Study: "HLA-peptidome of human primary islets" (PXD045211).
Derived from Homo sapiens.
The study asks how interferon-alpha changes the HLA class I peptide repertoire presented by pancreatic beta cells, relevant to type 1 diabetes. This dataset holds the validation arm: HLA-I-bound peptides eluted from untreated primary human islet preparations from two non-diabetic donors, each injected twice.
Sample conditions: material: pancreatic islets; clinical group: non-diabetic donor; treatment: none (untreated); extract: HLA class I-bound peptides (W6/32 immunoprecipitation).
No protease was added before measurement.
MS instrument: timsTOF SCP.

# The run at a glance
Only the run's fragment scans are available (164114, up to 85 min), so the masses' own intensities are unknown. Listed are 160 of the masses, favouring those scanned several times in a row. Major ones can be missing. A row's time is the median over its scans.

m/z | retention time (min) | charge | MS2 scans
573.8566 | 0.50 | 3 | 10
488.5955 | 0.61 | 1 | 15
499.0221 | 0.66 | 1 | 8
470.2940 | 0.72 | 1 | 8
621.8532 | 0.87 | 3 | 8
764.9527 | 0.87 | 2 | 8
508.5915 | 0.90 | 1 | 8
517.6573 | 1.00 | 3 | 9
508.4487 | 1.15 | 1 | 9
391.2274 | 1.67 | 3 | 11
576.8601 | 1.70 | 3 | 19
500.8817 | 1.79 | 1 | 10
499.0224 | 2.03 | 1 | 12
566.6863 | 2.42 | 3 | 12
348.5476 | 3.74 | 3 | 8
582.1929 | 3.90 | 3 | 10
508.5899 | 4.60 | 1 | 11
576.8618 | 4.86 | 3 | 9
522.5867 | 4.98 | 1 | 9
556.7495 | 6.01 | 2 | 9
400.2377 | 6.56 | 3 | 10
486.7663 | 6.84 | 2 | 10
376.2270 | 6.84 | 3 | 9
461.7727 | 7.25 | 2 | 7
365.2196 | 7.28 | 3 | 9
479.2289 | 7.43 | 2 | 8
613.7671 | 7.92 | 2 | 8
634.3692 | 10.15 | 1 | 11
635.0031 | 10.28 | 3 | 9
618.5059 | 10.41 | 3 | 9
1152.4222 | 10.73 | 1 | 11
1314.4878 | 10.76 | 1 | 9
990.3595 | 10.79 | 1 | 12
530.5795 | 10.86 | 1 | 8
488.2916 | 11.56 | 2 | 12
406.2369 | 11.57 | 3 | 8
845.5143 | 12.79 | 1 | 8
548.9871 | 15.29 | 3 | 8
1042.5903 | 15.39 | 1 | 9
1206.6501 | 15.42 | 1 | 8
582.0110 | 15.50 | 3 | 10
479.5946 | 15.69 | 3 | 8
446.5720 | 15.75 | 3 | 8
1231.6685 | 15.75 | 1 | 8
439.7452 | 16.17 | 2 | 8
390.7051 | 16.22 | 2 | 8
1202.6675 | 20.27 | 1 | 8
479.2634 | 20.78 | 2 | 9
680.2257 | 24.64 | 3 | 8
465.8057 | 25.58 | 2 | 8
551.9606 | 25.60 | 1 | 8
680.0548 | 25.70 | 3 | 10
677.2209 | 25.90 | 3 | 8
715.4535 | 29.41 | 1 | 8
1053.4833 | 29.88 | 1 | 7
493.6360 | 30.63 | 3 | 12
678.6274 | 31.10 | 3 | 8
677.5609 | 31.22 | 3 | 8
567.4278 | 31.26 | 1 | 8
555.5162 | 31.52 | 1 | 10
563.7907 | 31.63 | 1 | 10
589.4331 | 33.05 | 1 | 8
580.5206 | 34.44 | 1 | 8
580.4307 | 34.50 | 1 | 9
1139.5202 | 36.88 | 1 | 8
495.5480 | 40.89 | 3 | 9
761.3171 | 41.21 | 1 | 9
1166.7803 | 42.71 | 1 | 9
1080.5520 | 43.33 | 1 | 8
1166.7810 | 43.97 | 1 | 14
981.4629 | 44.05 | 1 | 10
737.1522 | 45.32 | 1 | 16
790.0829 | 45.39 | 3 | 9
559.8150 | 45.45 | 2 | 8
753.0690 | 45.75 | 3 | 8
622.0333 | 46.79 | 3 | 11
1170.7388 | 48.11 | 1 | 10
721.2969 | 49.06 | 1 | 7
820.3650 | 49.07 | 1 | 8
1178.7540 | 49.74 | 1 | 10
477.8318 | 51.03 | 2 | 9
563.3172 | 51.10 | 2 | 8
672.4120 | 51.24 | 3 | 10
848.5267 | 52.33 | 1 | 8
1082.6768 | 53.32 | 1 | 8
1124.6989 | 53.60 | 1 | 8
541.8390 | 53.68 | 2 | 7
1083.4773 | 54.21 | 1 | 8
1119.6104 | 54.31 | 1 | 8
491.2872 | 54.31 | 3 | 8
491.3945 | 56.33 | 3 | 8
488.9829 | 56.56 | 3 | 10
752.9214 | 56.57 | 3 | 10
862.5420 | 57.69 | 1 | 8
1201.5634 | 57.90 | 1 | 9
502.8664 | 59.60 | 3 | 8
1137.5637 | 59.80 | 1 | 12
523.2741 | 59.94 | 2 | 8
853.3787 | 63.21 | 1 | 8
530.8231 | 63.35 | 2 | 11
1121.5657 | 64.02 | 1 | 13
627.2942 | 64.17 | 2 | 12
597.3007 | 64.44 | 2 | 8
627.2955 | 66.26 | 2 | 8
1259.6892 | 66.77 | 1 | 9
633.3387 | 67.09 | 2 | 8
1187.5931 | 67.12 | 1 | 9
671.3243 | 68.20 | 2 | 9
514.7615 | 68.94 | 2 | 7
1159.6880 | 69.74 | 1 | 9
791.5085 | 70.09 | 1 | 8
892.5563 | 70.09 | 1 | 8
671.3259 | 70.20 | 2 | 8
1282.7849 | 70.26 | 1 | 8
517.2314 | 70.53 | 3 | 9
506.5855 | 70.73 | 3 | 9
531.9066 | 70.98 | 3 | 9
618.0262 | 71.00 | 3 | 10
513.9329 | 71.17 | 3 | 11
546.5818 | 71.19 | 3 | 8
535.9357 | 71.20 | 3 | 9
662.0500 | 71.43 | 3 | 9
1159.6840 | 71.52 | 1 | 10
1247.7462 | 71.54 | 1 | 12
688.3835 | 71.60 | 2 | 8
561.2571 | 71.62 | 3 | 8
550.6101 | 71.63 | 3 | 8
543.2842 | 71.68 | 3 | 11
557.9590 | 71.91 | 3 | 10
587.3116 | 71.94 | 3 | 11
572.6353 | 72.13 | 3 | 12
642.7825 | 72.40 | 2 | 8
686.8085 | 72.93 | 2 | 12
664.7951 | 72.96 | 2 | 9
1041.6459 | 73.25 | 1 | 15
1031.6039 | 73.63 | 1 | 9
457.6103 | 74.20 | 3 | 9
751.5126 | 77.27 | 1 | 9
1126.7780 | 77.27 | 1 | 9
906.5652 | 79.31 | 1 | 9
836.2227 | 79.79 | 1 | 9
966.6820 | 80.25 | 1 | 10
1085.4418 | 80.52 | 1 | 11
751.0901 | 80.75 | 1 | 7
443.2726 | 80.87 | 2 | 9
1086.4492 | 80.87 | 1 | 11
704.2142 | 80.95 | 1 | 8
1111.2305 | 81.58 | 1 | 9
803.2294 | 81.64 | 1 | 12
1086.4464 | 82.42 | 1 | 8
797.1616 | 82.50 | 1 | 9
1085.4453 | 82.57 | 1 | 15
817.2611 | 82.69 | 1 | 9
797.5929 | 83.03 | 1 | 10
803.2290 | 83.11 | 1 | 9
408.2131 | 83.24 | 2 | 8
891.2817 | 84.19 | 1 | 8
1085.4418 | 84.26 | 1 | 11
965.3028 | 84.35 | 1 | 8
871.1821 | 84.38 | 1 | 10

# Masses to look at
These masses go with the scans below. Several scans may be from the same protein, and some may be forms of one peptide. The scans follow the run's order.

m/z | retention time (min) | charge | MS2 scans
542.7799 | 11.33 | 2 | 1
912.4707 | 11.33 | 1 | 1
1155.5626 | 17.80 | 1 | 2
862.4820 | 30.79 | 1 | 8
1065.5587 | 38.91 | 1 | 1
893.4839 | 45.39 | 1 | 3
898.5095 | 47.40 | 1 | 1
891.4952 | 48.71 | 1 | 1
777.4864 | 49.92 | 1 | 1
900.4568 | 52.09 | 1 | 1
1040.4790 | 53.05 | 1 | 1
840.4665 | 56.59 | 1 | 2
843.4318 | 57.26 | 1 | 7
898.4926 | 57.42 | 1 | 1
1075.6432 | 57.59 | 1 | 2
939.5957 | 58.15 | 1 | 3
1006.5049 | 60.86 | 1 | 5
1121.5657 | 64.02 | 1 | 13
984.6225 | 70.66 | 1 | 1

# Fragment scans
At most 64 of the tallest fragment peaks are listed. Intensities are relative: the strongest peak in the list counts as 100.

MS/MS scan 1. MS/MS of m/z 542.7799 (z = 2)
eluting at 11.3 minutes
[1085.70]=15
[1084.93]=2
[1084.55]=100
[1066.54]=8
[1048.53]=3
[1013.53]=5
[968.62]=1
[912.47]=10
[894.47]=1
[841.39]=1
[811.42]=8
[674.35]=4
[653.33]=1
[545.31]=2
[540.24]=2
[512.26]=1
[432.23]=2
Peak annotations: 432.23 is y_4, 545.31 is y_5 +I, 674.35 is y_6 +E, 811.42 is y_7 +H, 912.47 is y_8 +T, 540.24 is b_5, 653.33 is b_6 +I, 841.39 is b_8 +MG, 894.47 is y_8-H2O, 512.26 is a_5, 1084.55 is precursor
Assignment: ATTHEIMGPK
Match confidence: 99%
From: Phosphatidylinositol-binding clathrin assembly protein (PICALM, Q13492)

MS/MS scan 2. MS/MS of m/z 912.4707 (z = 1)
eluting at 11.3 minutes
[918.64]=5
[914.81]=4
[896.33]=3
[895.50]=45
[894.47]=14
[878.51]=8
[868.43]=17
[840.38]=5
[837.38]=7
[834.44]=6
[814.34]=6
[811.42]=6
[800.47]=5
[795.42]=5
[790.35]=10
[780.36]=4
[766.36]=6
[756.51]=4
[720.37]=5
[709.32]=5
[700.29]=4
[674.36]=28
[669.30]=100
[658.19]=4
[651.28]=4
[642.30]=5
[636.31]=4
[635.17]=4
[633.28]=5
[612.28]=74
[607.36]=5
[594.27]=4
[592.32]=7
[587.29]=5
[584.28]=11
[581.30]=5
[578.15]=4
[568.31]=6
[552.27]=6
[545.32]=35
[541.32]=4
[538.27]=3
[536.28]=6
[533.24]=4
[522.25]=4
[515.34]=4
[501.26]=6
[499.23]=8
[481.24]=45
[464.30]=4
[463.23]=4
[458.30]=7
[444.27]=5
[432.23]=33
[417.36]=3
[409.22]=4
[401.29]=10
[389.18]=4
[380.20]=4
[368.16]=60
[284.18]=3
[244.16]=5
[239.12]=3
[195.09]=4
Compared with scan 1, the neutral mass is about 172.08 Da lighter. Recurring here: that scan's y_4, y_5, y_6 and y_7. Shifted by that mass: that scan's b_5 to 368.16 (b_3 here), b_6 to 481.24 (b_4 here), b_8 to 669.30 (b_6 here).
Peak annotations: 244.16 is y_2 +PK, 432.23 is y_4 +MG, 545.32 is y_5 +I, 674.36 is y_6 +E, 811.42 is y_7 +H, 239.12 is b_2 +TH, 368.16 is b_3 +E, 481.24 is b_4 +I, 612.28 is b_5 +M, 669.30 is b_6 +G, 766.36 is b_7 +P, 463.23 is b_4-H2O, 594.27 is b_5-H2O, 651.28 is b_6-H2O, 584.28 is a_5, 894.47 is precursor-H2O, 380.20 is HEI internal
Assignment: THEIMGPK
Match confidence: 99%
From: Phosphatidylinositol-binding clathrin assembly protein (PICALM, Q13492)

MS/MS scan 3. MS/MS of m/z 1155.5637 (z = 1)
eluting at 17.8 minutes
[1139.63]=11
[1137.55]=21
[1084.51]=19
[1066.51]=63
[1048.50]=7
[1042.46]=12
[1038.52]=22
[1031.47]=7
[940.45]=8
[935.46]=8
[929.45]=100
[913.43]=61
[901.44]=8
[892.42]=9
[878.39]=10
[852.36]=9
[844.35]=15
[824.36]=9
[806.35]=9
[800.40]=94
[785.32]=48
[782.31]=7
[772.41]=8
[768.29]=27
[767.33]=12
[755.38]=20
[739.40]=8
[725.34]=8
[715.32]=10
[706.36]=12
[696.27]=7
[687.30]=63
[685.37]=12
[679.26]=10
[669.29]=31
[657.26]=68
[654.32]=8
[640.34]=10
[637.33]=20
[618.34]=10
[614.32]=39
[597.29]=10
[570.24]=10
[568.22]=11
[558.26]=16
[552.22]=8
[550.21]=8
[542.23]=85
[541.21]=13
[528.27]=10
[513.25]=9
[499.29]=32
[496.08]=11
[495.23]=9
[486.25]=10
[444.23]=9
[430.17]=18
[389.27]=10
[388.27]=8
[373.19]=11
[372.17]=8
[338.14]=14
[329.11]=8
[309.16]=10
Peak annotations: 542.23 is y_4, 657.26 is y_5 +D, 785.32 is y_6 +Q, 913.43 is y_7 +K, 1042.46 is y_8 +E, 499.29 is b_4, 614.32 is b_5 +D, 800.40 is b_6 +W, 929.45 is b_7 +E, 1066.51 is b_8 +H, 338.14 is y_3-H2O, 767.33 is y_6-H2O, 768.29 is y_6-NH3, 597.29 is b_5-NH3, 1048.50 is b_8-H2O, 772.41 is a_6, 901.44 is a_7, 1038.52 is a_8, 1137.55 is precursor-H2O, 430.17 is QDW internal, 558.26 is KQDW internal, 568.22 is DWEH internal
Assignment: LEKQDWEHA
Match confidence: 99%
From: Signal transducer and activator of transcription 1-alpha/beta (STAT1, P42224)

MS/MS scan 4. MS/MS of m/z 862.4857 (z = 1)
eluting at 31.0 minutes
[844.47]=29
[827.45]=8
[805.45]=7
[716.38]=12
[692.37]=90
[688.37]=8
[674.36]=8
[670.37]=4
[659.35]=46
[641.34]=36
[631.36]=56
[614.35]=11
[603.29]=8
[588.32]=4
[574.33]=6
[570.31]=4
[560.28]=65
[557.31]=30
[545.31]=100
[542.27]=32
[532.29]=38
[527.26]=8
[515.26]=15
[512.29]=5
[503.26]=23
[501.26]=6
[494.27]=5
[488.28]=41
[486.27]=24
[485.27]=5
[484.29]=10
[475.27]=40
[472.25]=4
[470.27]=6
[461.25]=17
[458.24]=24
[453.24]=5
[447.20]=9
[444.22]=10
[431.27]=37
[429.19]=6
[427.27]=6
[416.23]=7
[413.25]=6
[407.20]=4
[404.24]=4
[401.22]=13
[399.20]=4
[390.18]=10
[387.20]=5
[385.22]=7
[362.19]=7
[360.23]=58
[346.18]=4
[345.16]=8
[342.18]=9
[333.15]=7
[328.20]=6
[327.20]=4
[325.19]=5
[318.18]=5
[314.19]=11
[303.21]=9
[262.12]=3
Peak annotations: 303.21 is y_3 +VGK, 360.23 is y_4 +G, 431.27 is y_5 +A, 488.28 is y_6 +G, 545.31 is y_7 +G, 692.37 is y_8 +F, 805.45 is y_9 +L, 318.18 is b_3 +GLF, 503.26 is b_6 +GGA, 560.28 is b_7 +G, 659.35 is b_8 +V, 716.38 is b_9 +G, 542.27 is b_7-H2O, 641.34 is b_8-H2O, 475.27 is a_6, 532.29 is a_7, 631.36 is a_8, 688.37 is a_9, 844.47 is precursor-H2O, 262.12 is FGG internal, 333.15 is FGGA internal
Assignment: GLFGGAGVGK
Match confidence: 99%
From: ATP synthase F(1) complex subunit beta, mitochondrial (ATP5F1B, P06576)

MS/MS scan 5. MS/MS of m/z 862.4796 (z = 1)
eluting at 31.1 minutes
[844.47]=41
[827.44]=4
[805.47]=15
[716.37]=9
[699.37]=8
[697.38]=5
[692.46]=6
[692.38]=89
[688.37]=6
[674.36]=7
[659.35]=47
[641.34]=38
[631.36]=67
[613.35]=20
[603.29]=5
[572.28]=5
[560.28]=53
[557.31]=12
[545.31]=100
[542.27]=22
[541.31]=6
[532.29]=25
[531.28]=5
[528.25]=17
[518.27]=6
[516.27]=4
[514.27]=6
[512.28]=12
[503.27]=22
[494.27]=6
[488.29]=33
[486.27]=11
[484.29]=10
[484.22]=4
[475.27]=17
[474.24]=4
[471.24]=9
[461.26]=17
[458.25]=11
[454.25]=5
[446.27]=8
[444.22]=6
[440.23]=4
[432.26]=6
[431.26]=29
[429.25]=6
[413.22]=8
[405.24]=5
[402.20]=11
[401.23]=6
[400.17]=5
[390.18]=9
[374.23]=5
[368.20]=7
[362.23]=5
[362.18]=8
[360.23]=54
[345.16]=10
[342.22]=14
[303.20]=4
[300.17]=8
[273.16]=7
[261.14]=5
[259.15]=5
Same precursor as scan 4 and at about the same time. Shared peaks include that scan's b_9, y_3, y_4, y_5, y_6, y_7, y_8 and y_9.
Peak annotations: 303.20 is y_3 +VGK, 360.23 is y_4 +G, 431.26 is y_5 +A, 488.29 is y_6 +G, 545.31 is y_7 +G, 692.38 is y_8 +F, 805.47 is y_9 +L, 503.27 is b_6, 560.28 is b_7 +G, 659.35 is b_8 +V, 716.37 is b_9 +G, 342.22 is y_4-H2O, 542.27 is b_7-H2O, 641.34 is b_8-H2O, 475.27 is a_6, 532.29 is a_7, 631.36 is a_8, 688.37 is a_9, 844.47 is precursor-H2O, 432.26 is y_5 isotope
Assignment: GLFGGAGVGK
Match confidence: 99%
From: ATP synthase F(1) complex subunit beta, mitochondrial (ATP5F1B, P06576)

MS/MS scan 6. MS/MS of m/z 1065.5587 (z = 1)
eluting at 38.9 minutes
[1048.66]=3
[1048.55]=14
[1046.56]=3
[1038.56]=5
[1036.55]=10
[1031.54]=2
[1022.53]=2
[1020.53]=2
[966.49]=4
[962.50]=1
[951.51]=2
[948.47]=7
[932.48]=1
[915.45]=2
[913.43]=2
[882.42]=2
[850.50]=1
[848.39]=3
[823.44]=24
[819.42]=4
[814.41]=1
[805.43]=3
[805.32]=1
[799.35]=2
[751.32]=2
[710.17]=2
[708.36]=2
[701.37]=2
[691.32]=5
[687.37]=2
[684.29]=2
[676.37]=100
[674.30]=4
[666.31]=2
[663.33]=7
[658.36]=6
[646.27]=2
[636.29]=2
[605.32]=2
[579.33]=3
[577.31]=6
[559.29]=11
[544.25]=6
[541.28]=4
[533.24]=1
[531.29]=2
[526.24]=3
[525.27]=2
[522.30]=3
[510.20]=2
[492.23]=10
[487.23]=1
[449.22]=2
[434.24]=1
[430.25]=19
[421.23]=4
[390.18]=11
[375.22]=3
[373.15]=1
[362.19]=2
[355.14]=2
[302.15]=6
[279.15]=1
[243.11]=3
Peak annotations: 375.22 is y_3 +KEV, 522.30 is y_4 +F, 579.33 is y_5 +G, 676.37 is y_6 +P, 823.44 is y_7 +F, 951.51 is y_8 +Q, 243.11 is b_2 +NQ, 390.18 is b_3 +F, 487.23 is b_4 +P, 544.25 is b_5 +G, 691.32 is b_6 +F, 819.42 is b_7 +K, 948.47 is b_8 +E, 658.36 is y_6-H2O, 805.43 is y_7-H2O, 526.24 is b_5-H2O, 674.30 is b_6-NH3, 362.19 is a_3, 663.33 is a_6, 1048.55 is precursor-NH3, 302.15 is FPG internal, 430.25 is PGFK internal, 449.22 is FPGF internal, 559.29 is PGFKE internal
Assignment: NQFPGFKEV
Match confidence: 99%
From: U1 small nuclear ribonucleoprotein A (SNRPA, P09012) (or a close relative)

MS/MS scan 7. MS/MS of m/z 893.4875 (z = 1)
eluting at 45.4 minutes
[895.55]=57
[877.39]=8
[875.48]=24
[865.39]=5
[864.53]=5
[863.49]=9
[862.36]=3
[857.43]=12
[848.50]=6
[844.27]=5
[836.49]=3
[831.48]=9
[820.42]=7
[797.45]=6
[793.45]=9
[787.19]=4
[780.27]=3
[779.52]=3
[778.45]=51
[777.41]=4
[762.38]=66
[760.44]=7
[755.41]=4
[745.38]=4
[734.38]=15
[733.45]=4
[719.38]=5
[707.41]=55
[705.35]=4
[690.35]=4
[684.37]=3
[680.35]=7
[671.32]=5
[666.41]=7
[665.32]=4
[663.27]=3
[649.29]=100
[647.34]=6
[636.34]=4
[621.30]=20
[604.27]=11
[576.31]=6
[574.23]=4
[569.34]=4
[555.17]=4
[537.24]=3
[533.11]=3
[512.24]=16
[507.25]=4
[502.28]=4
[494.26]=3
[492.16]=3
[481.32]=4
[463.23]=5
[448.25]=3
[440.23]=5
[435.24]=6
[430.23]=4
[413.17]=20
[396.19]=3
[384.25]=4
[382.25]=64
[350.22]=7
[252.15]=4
Peak annotations: 382.25 is y_3 +HLL, 481.32 is y_4 +V, 707.41 is y_6 +PE, 778.45 is y_7 +A, 413.17 is b_4, 512.24 is b_5 +V, 649.29 is b_6 +H, 762.38 is b_7 +L, 760.44 is y_7-H2O, 621.30 is a_6, 734.38 is a_7, 875.48 is precursor-H2O, 350.22 is VHL internal, 463.23 is PEVH internal, 576.31 is PEVHL internal
Assignment: DAPEVHLL
Match confidence: 99%
From: Sodium-dependent phosphate transporter 2 (SLC20A2, Q08357)

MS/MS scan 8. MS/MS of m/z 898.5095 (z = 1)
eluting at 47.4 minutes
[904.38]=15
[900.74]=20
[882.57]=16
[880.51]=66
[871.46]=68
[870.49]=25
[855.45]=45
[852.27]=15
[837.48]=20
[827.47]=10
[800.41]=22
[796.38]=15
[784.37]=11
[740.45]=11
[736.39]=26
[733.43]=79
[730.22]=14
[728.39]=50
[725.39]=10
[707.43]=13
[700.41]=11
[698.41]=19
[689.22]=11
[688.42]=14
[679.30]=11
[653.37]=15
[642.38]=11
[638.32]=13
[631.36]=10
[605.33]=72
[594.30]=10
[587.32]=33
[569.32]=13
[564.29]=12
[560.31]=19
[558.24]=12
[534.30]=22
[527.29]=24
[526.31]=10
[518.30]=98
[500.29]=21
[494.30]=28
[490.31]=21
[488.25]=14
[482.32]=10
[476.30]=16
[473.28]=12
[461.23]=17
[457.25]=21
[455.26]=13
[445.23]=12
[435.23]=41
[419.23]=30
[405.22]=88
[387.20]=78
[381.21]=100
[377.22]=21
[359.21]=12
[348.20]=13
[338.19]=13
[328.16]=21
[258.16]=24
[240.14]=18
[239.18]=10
Peak annotations: 381.21 is y_3 +SKF, 494.30 is y_4 +I, 728.39 is y_6 +SF, 827.47 is y_7 +V, 405.22 is b_4, 518.30 is b_5 +I, 605.33 is b_6 +S, 733.43 is b_7 +K, 476.30 is y_4-H2O, 387.20 is b_4-H2O, 500.29 is b_5-H2O, 587.32 is b_6-H2O, 377.22 is a_4, 490.31 is a_5, 880.51 is precursor-H2O, 348.20 is SFI internal, 435.23 is SFIS internal
Assignment: AVSFISKF
Match confidence: 99%
From: Protein BTG1 (BTG1, P62324)

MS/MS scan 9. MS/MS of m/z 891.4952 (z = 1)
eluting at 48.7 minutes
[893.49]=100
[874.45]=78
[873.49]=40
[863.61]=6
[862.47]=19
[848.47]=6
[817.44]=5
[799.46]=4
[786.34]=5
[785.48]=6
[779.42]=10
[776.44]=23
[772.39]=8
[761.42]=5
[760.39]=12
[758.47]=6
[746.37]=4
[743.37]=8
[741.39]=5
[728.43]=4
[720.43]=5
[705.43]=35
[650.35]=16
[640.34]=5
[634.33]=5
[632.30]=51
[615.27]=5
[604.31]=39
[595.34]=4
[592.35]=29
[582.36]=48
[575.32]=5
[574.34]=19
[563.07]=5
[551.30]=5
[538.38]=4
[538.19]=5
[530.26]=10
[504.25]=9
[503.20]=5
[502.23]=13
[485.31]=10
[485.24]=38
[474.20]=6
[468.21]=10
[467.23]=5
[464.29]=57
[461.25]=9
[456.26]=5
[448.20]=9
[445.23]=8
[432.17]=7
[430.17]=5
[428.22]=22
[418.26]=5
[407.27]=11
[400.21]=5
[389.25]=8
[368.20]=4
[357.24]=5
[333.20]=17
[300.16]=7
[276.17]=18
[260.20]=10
Peak annotations: 260.20 is y_2 +KI, 407.27 is y_3 +F, 464.29 is y_4 +G, 592.35 is y_5 +Q, 705.43 is y_6 +L, 300.16 is b_3 +DAL, 428.22 is b_4 +Q, 485.24 is b_5 +G, 632.30 is b_6 +F, 760.39 is b_7 +K, 389.25 is y_3-H2O, 575.32 is y_5-NH3, 467.23 is b_5-H2O, 468.21 is b_5-NH3, 615.27 is b_6-NH3, 743.37 is b_7-NH3, 604.31 is a_6, 873.49 is precursor-H2O, 874.45 is precursor-NH3, 276.17 is FK internal, 333.20 is GFK internal, 461.25 is QGFK internal
Assignment: DALQGFKI
Match confidence: 99%
From: U1 small nuclear ribonucleoprotein A (SNRPA, P09012) (or a close relative)

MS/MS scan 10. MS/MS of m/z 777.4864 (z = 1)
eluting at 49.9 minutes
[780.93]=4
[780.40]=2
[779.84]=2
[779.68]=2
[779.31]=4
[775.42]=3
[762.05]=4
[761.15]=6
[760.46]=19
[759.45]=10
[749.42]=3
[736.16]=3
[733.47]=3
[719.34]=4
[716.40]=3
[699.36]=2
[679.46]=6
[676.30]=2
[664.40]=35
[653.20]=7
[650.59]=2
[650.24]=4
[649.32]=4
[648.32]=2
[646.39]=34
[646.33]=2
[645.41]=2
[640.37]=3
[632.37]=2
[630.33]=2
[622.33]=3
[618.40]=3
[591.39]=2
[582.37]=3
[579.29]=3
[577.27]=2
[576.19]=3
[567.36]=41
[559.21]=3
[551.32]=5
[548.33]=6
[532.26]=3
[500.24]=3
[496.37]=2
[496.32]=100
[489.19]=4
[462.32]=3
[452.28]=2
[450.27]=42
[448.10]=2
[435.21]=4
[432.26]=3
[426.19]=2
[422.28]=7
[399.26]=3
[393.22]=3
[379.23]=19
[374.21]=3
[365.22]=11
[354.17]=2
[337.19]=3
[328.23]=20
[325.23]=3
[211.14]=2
Peak annotations: 328.23 is y_3 +PVI, 399.26 is y_4 +A, 496.32 is y_5 +P, 567.36 is y_6 +A, 664.40 is y_7 +P, 211.14 is b_2 +LP, 379.23 is b_4 +AP, 450.27 is b_5 +A, 646.39 is b_7 +PV, 432.26 is b_5-H2O, 422.28 is a_5, 618.40 is a_7, 760.46 is precursor-NH3, 337.19 is PAPA internal, 365.22 is PAPV internal
Assignment: LPAPAPVI
Match confidence: 99%
From: Histone-lysine N-methyltransferase KMT5B (KMT5B, Q4FZB7)

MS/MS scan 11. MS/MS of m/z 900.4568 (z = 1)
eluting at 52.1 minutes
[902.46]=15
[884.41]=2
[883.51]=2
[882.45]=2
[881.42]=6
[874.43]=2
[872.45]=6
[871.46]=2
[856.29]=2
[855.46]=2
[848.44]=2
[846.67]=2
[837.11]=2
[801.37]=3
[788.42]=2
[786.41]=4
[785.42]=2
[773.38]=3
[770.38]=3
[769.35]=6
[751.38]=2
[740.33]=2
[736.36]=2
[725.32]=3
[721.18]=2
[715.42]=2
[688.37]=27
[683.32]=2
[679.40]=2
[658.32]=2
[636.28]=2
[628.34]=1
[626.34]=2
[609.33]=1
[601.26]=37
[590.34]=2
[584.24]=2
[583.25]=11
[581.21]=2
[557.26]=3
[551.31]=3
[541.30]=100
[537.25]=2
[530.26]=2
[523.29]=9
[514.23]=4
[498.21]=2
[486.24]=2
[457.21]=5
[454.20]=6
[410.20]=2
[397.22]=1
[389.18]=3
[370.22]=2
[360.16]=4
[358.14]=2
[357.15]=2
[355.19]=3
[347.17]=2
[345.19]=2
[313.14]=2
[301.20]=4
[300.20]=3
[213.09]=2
Peak annotations: 300.20 is y_3 +PAI, 541.30 is y_6 +PGS, 688.37 is y_7 +F, 785.42 is y_8 +P, 213.09 is b_2 +DP, 360.16 is b_3 +F, 457.21 is b_4 +P, 514.23 is b_5 +G, 601.26 is b_6 +S, 769.35 is b_8 +PA, 523.29 is y_6-H2O, 583.25 is b_6-H2O, 486.24 is a_5, 882.45 is precursor-H2O, 389.18 is FPGS internal, 410.20 is PGSPA internal
Assignment: DPFPGSPAI
Match confidence: 99%
From: Integrator complex subunit 5 (INTS5, Q6P9B9)

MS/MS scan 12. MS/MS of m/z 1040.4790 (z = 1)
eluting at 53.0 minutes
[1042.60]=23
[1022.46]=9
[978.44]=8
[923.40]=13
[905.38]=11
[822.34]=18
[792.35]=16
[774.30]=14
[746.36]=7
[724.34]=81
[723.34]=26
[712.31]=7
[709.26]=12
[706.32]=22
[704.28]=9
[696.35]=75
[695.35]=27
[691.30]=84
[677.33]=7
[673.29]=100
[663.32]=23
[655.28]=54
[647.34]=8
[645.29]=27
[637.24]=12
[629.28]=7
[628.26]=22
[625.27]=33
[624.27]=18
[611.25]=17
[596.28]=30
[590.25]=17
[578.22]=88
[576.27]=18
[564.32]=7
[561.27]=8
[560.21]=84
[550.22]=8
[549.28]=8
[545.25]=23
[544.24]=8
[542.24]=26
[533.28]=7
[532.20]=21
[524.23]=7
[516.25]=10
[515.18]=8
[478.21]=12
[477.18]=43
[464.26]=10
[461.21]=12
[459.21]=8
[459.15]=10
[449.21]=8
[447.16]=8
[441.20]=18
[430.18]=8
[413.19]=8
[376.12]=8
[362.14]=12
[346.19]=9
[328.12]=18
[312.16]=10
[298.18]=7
Peak annotations: 564.32 is y_5, 362.14 is b_3 +TME, 477.18 is b_4 +D, 578.22 is b_5 +T, 691.30 is b_6 +L, 822.34 is b_7 +M, 923.40 is b_8 +T, 459.15 is b_4-H2O, 560.21 is b_5-H2O, 673.29 is b_6-H2O, 905.38 is b_8-H2O, 550.22 is a_5, 1022.46 is precursor-H2O, 346.19 is TLM internal, 376.12 is MED internal, 459.21 is EDTL internal, 461.21 is DTLM internal
Assignment: TMEDTLMTV
Match confidence: 99%
From: Arfaptin-2 (ARFIP2, P53365)

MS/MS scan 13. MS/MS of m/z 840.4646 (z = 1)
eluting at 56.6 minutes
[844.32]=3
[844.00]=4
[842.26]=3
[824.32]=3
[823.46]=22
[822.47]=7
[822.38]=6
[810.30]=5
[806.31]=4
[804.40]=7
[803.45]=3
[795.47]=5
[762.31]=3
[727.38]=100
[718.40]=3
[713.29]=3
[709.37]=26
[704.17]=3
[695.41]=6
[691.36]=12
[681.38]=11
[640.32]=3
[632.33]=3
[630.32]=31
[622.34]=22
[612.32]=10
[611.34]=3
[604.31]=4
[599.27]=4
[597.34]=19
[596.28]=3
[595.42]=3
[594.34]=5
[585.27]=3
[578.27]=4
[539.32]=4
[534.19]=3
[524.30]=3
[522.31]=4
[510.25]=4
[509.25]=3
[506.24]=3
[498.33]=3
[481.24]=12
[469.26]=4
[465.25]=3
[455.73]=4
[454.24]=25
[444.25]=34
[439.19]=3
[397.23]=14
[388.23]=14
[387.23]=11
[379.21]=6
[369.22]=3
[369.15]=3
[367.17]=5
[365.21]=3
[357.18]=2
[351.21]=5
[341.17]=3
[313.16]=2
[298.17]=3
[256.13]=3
Peak annotations: 387.23 is y_4, 444.25 is y_5 +G, 630.32 is y_6 +W, 727.38 is y_7 +P, 397.23 is b_3 +IPW, 454.24 is b_4 +G, 622.34 is b_6 +PA, 709.37 is b_7 +S, 369.22 is y_4-H2O, 612.32 is y_6-H2O, 604.31 is b_6-H2O, 691.36 is b_7-H2O, 594.34 is a_6, 681.38 is a_7, 822.47 is precursor-H2O, 823.46 is precursor-NH3, 256.13 is PAS internal, 313.16 is GPAS internal, 341.17 is PWG internal, 509.25 is PWGPA internal, 596.28 is PWGPAS internal
Assignment: IPWGPASI
Match confidence: 99%
From: Tubulin gamma-2 chain (TUBG2, Q9NRH3) (or a close relative)

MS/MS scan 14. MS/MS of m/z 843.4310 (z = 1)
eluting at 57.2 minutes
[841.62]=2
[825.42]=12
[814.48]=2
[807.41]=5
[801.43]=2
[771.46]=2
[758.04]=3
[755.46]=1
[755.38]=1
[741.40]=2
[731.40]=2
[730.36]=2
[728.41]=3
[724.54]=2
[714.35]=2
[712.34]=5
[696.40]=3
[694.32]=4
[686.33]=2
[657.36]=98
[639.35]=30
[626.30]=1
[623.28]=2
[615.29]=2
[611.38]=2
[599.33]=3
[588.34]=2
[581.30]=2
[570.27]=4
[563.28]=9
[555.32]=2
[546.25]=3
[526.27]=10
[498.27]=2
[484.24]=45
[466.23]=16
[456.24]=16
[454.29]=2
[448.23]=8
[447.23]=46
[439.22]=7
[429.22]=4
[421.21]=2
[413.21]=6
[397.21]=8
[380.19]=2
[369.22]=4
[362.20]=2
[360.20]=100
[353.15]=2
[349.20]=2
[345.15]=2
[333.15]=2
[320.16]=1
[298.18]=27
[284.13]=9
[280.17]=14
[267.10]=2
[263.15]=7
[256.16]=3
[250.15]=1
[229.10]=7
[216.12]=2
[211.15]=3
Peak annotations: 263.15 is y_2 +ML, 360.20 is y_3 +P, 447.23 is y_4 +S, 657.36 is y_6 +PL, 728.41 is y_7 +A, 284.13 is b_3 +DAP, 397.21 is b_4 +L, 484.24 is b_5 +S, 581.30 is b_6 +P, 712.34 is b_7 +M, 429.22 is y_4-H2O, 639.35 is y_6-H2O, 466.23 is b_5-H2O, 563.28 is b_6-H2O, 694.32 is b_7-H2O, 369.22 is a_4, 456.24 is a_5, 825.42 is precursor-H2O, 211.15 is PL internal, 229.10 is PM internal, 280.17 is PLS-H2O internal, 298.18 is PLS internal, 526.27 is PLSPM internal, 448.23 is y_4 isotope
Assignment: DAPLSPML
Match confidence: 99%
From: Forkhead box protein O3 (FOXO3, O43524)

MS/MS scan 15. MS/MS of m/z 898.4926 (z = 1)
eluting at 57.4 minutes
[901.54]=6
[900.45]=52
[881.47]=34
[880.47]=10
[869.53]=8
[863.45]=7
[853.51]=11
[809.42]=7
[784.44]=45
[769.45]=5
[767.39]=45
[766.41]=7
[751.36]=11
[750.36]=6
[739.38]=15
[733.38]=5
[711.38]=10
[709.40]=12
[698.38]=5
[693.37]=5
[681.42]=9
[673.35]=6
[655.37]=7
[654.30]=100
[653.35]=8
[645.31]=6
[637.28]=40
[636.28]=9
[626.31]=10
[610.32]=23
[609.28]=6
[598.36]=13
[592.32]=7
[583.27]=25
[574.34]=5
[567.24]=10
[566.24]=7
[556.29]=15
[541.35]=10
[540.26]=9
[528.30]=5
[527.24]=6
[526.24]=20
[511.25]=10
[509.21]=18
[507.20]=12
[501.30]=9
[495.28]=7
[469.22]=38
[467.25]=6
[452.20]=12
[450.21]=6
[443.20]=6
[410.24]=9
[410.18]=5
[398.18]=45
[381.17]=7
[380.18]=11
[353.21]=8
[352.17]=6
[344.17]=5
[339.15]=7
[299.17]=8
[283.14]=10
Peak annotations: 501.30 is y_6, 784.44 is y_8 +PW, 398.18 is b_3 +NPW, 469.22 is b_4 +A, 526.24 is b_5 +G, 583.27 is b_6 +G, 654.30 is b_7 +A, 767.39 is b_8 +L, 452.20 is b_4-NH3, 509.21 is b_5-NH3, 566.24 is b_6-NH3, 637.28 is b_7-NH3, 750.36 is b_8-NH3, 626.31 is a_7, 880.47 is precursor-H2O, 299.17 is GGAL internal, 540.26 is PWAGGA internal, 527.24 is b_5 isotope
Assignment: NPWAGGALI
Match confidence: 99%
From: Complement C1s subcomponent (C1S, P09871)

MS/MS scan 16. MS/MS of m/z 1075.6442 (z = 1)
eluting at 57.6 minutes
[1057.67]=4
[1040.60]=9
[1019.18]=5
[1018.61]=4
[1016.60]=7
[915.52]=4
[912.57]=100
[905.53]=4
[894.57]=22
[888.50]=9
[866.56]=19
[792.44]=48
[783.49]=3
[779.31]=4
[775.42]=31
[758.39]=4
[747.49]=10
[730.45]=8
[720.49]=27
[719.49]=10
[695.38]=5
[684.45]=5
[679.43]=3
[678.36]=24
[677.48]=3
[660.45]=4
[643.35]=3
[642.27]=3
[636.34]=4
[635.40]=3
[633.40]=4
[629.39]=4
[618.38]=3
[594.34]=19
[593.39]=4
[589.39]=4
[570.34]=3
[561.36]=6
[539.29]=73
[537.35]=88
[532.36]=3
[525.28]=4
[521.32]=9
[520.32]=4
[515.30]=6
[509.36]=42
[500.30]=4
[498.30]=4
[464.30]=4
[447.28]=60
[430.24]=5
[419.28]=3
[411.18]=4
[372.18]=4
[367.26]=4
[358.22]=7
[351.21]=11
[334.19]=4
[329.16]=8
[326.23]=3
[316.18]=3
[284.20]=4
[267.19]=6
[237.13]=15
Peak annotations: 539.29 is y_4, 792.44 is y_6 +PR, 905.53 is y_7 +L, 1018.61 is y_8 +L, 284.20 is b_3 +GLL, 537.35 is b_5 +PR, 747.49 is b_7 +PI, 894.57 is b_8 +F, 678.36 is y_5-NH3, 775.42 is y_6-NH3, 888.50 is y_7-NH3, 520.32 is b_5-NH3, 730.45 is b_7-NH3, 509.36 is a_5, 719.49 is a_7, 866.56 is a_8, 351.21 is PRP internal, 464.30 is LPRP internal
Assignment: GLLPRPIFY
Match confidence: 99%
From: E3 ubiquitin-protein ligase TRIM56 (TRIM56, Q9BRZ2)

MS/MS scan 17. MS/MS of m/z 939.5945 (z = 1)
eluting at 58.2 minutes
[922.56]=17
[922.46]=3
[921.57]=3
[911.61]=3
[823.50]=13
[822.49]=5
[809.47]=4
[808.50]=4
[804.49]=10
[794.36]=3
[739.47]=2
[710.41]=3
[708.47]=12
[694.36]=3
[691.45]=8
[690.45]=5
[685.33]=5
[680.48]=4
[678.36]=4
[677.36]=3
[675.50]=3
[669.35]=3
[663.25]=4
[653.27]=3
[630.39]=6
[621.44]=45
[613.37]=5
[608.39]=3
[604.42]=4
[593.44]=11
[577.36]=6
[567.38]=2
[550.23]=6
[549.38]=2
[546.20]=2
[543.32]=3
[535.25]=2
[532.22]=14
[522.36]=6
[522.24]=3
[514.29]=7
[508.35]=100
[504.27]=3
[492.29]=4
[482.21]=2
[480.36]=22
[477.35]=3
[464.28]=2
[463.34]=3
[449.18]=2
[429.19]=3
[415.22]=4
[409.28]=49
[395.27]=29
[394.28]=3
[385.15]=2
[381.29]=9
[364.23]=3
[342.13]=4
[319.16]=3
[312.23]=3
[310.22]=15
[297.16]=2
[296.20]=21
Peak annotations: 319.16 is y_3 +SNV, 630.39 is y_6 +VVI, 310.22 is b_3 +LPV, 409.28 is b_4 +V, 508.35 is b_5 +V, 621.44 is b_6 +I, 708.47 is b_7 +S, 415.22 is y_4-NH3, 514.29 is y_5-NH3, 613.37 is y_6-NH3, 808.50 is y_8-H2O, 690.45 is b_7-H2O, 804.49 is b_8-H2O, 381.29 is a_4, 480.36 is a_5, 593.44 is a_6, 680.48 is a_7, 921.57 is precursor-H2O, 922.56 is precursor-NH3, 296.20 is PVV internal, 312.23 is VVI internal, 395.27 is PVVV internal
Assignment: LPVVVISNV
Match confidence: 99%
From: Signal transducer and activator of transcription 1-alpha/beta (STAT1, P42224)

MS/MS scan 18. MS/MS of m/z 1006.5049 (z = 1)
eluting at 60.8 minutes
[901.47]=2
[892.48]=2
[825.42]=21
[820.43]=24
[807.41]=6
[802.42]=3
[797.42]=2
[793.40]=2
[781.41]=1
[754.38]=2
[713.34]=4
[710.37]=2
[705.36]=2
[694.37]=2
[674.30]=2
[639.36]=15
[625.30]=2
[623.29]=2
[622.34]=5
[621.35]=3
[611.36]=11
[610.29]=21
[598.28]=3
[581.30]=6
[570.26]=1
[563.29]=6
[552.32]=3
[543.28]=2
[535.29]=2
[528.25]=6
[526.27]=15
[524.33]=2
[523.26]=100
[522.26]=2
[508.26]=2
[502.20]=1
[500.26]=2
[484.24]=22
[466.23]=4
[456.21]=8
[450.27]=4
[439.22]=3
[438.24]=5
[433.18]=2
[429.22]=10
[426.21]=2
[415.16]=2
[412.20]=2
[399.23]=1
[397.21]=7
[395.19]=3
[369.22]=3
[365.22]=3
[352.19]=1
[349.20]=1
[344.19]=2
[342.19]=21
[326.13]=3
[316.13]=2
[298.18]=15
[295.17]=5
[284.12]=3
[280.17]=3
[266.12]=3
Compared with scan 14, the neutral mass is about 163.07 Da heavier. The peaks in common include that scan's b_3, b_4, b_5 and b_6. Moved by the same mass: scan 14's y_2 to 426.21 (y_3 here), y_4 to 610.29 (y_5 here), y_6 to 820.43 (y_7 here).
Peak annotations: 295.17 is y_2 +LY, 426.21 is y_3 +M, 523.26 is y_4 +P, 610.29 is y_5 +S, 820.43 is y_7 +PL, 284.12 is b_3 +DAP, 397.21 is b_4 +L, 484.24 is b_5 +S, 581.30 is b_6 +P, 825.42 is b_8 +ML, 705.36 is y_6-H2O, 802.42 is y_7-H2O, 466.23 is b_5-H2O, 563.29 is b_6-H2O, 807.41 is b_8-H2O, 369.22 is a_4, 797.42 is a_8, 280.17 is PLS-H2O internal, 298.18 is PLS internal, 316.13 is SPM internal, 342.19 is PML internal, 429.22 is LSPM internal, 526.27 is PLSPM internal, 639.36 is PLSPML internal
Assignment: DAPLSPMLY
Match confidence: 99%
From: Forkhead box protein O3 (FOXO3, O43524)

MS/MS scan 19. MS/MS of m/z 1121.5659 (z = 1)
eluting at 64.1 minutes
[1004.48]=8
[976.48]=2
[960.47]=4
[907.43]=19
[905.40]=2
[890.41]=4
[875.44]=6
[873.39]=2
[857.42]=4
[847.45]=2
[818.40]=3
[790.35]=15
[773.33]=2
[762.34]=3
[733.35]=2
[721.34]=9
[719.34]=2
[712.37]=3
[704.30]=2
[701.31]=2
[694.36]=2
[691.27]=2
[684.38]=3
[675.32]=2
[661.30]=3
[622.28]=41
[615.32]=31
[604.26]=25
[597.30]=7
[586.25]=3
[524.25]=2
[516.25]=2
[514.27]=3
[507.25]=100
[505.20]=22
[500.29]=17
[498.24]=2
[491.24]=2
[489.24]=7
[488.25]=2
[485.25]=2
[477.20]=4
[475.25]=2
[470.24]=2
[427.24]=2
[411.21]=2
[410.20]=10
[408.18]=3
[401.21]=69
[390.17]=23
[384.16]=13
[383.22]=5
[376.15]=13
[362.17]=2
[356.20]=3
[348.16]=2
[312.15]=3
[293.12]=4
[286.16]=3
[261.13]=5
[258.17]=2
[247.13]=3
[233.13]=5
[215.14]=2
Peak annotations: 247.13 is y_2 +EV, 410.20 is y_3 +Y, 507.25 is y_4 +P, 622.28 is y_5 +D, 721.34 is y_6 +V, 907.43 is y_7 +W, 215.14 is b_2 +TL, 500.29 is b_4 +WV, 615.32 is b_5 +D, 712.37 is b_6 +P, 875.44 is b_7 +Y, 1004.48 is b_8 +E, 489.24 is y_4-H2O, 604.26 is y_5-H2O, 597.30 is b_5-H2O, 694.36 is b_6-H2O, 857.42 is b_7-H2O, 684.38 is a_6, 847.45 is a_7, 976.48 is a_8, 233.13 is PY-CO internal, 258.17 is WV-CO internal, 261.13 is PY internal, 286.16 is WV internal, 293.12 is YE internal, 312.15 is VDP internal, 376.15 is DPY internal, 390.17 is PYE internal, 498.24 is WVDP internal, 505.20 is DPYE internal, 514.27 is LWVD internal
Assignment: TLWVDPYEV
Match confidence: 99%
From: Protein BTG1 (BTG1, P62324) (or a close relative)

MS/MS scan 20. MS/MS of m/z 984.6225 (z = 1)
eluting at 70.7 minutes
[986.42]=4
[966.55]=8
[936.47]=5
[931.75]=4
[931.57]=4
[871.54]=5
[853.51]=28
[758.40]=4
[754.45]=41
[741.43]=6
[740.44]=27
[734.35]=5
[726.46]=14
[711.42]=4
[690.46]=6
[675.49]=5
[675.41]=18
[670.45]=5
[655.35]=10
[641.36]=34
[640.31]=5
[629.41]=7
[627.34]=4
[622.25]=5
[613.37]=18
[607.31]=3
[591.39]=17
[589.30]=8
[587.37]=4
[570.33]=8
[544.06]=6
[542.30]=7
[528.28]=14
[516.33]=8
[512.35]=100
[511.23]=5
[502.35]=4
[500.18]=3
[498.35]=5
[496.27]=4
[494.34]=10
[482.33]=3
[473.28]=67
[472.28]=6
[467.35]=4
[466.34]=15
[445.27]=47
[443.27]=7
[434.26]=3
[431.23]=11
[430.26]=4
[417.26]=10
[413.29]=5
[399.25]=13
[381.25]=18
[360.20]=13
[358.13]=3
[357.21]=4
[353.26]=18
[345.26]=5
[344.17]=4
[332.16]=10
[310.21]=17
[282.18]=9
Peak annotations: 512.35 is y_5, 675.41 is y_6 +Y, 871.54 is y_8 +PV, 310.21 is b_3 +LPV, 473.28 is b_4 +Y, 570.33 is b_5 +P, 641.36 is b_6 +A, 754.45 is b_7 +L, 853.51 is b_8 +V, 613.37 is a_6, 726.46 is a_7, 282.18 is PAL internal, 381.25 is PALV internal, 431.23 is VYPA internal, 528.28 is PVYPA internal
Assignment: LPVYPALVI
Match confidence: 99%
From: Probable transmembrane reductase CYB561D1 (CYB561D1, Q8N8Q1)

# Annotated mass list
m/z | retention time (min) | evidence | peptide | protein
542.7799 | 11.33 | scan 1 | ATTHEIMGPK | PICALM
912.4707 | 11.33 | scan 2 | THEIMGPK | PICALM
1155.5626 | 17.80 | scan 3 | LEKQDWEHA | STAT1
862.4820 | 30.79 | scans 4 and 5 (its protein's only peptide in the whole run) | GLFGGAGVGK | ATP5F1B (rests on one peptide)
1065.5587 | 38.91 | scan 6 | NQFPGFKEV | SNRPA (or a close relative)
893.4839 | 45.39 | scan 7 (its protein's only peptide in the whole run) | DAPEVHLL | SLC20A2 (rests on one peptide)
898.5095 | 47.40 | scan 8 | AVSFISKF | BTG1
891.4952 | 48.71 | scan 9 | DALQGFKI | SNRPA (or a close relative)
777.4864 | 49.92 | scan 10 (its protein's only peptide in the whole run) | LPAPAPVI | KMT5B (rests on one peptide)
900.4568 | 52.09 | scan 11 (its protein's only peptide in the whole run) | DPFPGSPAI | INTS5 (rests on one peptide)
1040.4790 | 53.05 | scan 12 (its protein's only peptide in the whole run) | TMEDTLMTV | ARFIP2 (rests on one peptide)
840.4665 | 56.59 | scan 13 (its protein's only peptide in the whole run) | IPWGPASI | TUBG2 (or a close relative) (rests on one peptide)
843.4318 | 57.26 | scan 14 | DAPLSPML | FOXO3
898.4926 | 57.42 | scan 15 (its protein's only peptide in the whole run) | NPWAGGALI | C1S (rests on one peptide)
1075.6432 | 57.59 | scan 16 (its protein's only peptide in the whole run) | GLLPRPIFY | TRIM56 (rests on one peptide)
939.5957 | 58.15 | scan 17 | LPVVVISNV | STAT1
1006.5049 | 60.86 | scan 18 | DAPLSPMLY | FOXO3
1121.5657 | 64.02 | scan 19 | TLWVDPYEV | BTG1 (or a close relative)
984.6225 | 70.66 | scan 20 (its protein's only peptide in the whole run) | LPVYPALVI | CYB561D1 (rests on one peptide)

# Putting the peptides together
- Scans 1 and 2: 2 peptides of Phosphatidylinositol-binding clathrin assembly protein (PICALM, Q13492). These scans cover residues 29-38 of its 652 residues.
- Scans 3 and 17: 2 peptides of Signal transducer and activator of transcription 1-alpha/beta (STAT1, P42224). These scans cover residues 38-46 and 453-461 of its 750 residues.
- Scans 6 and 9: 2 peptides of U1 small nuclear ribonucleoprotein A (SNRPA, P09012). These scans cover residues 229-237 and 262-269 of its 282 residues. Each could also come from a close relative.
- Scans 8 and 19: 2 peptides of Protein BTG1 (BTG1, P62324). These scans cover residues 18-25 and 103-111 of its 171 residues. 1 of the peptides could also come from a close relative.
- Scans 14 and 18: 2 peptides of Forkhead box protein O3 (FOXO3, O43524). These scans cover residues 340-348 of its 673 residues.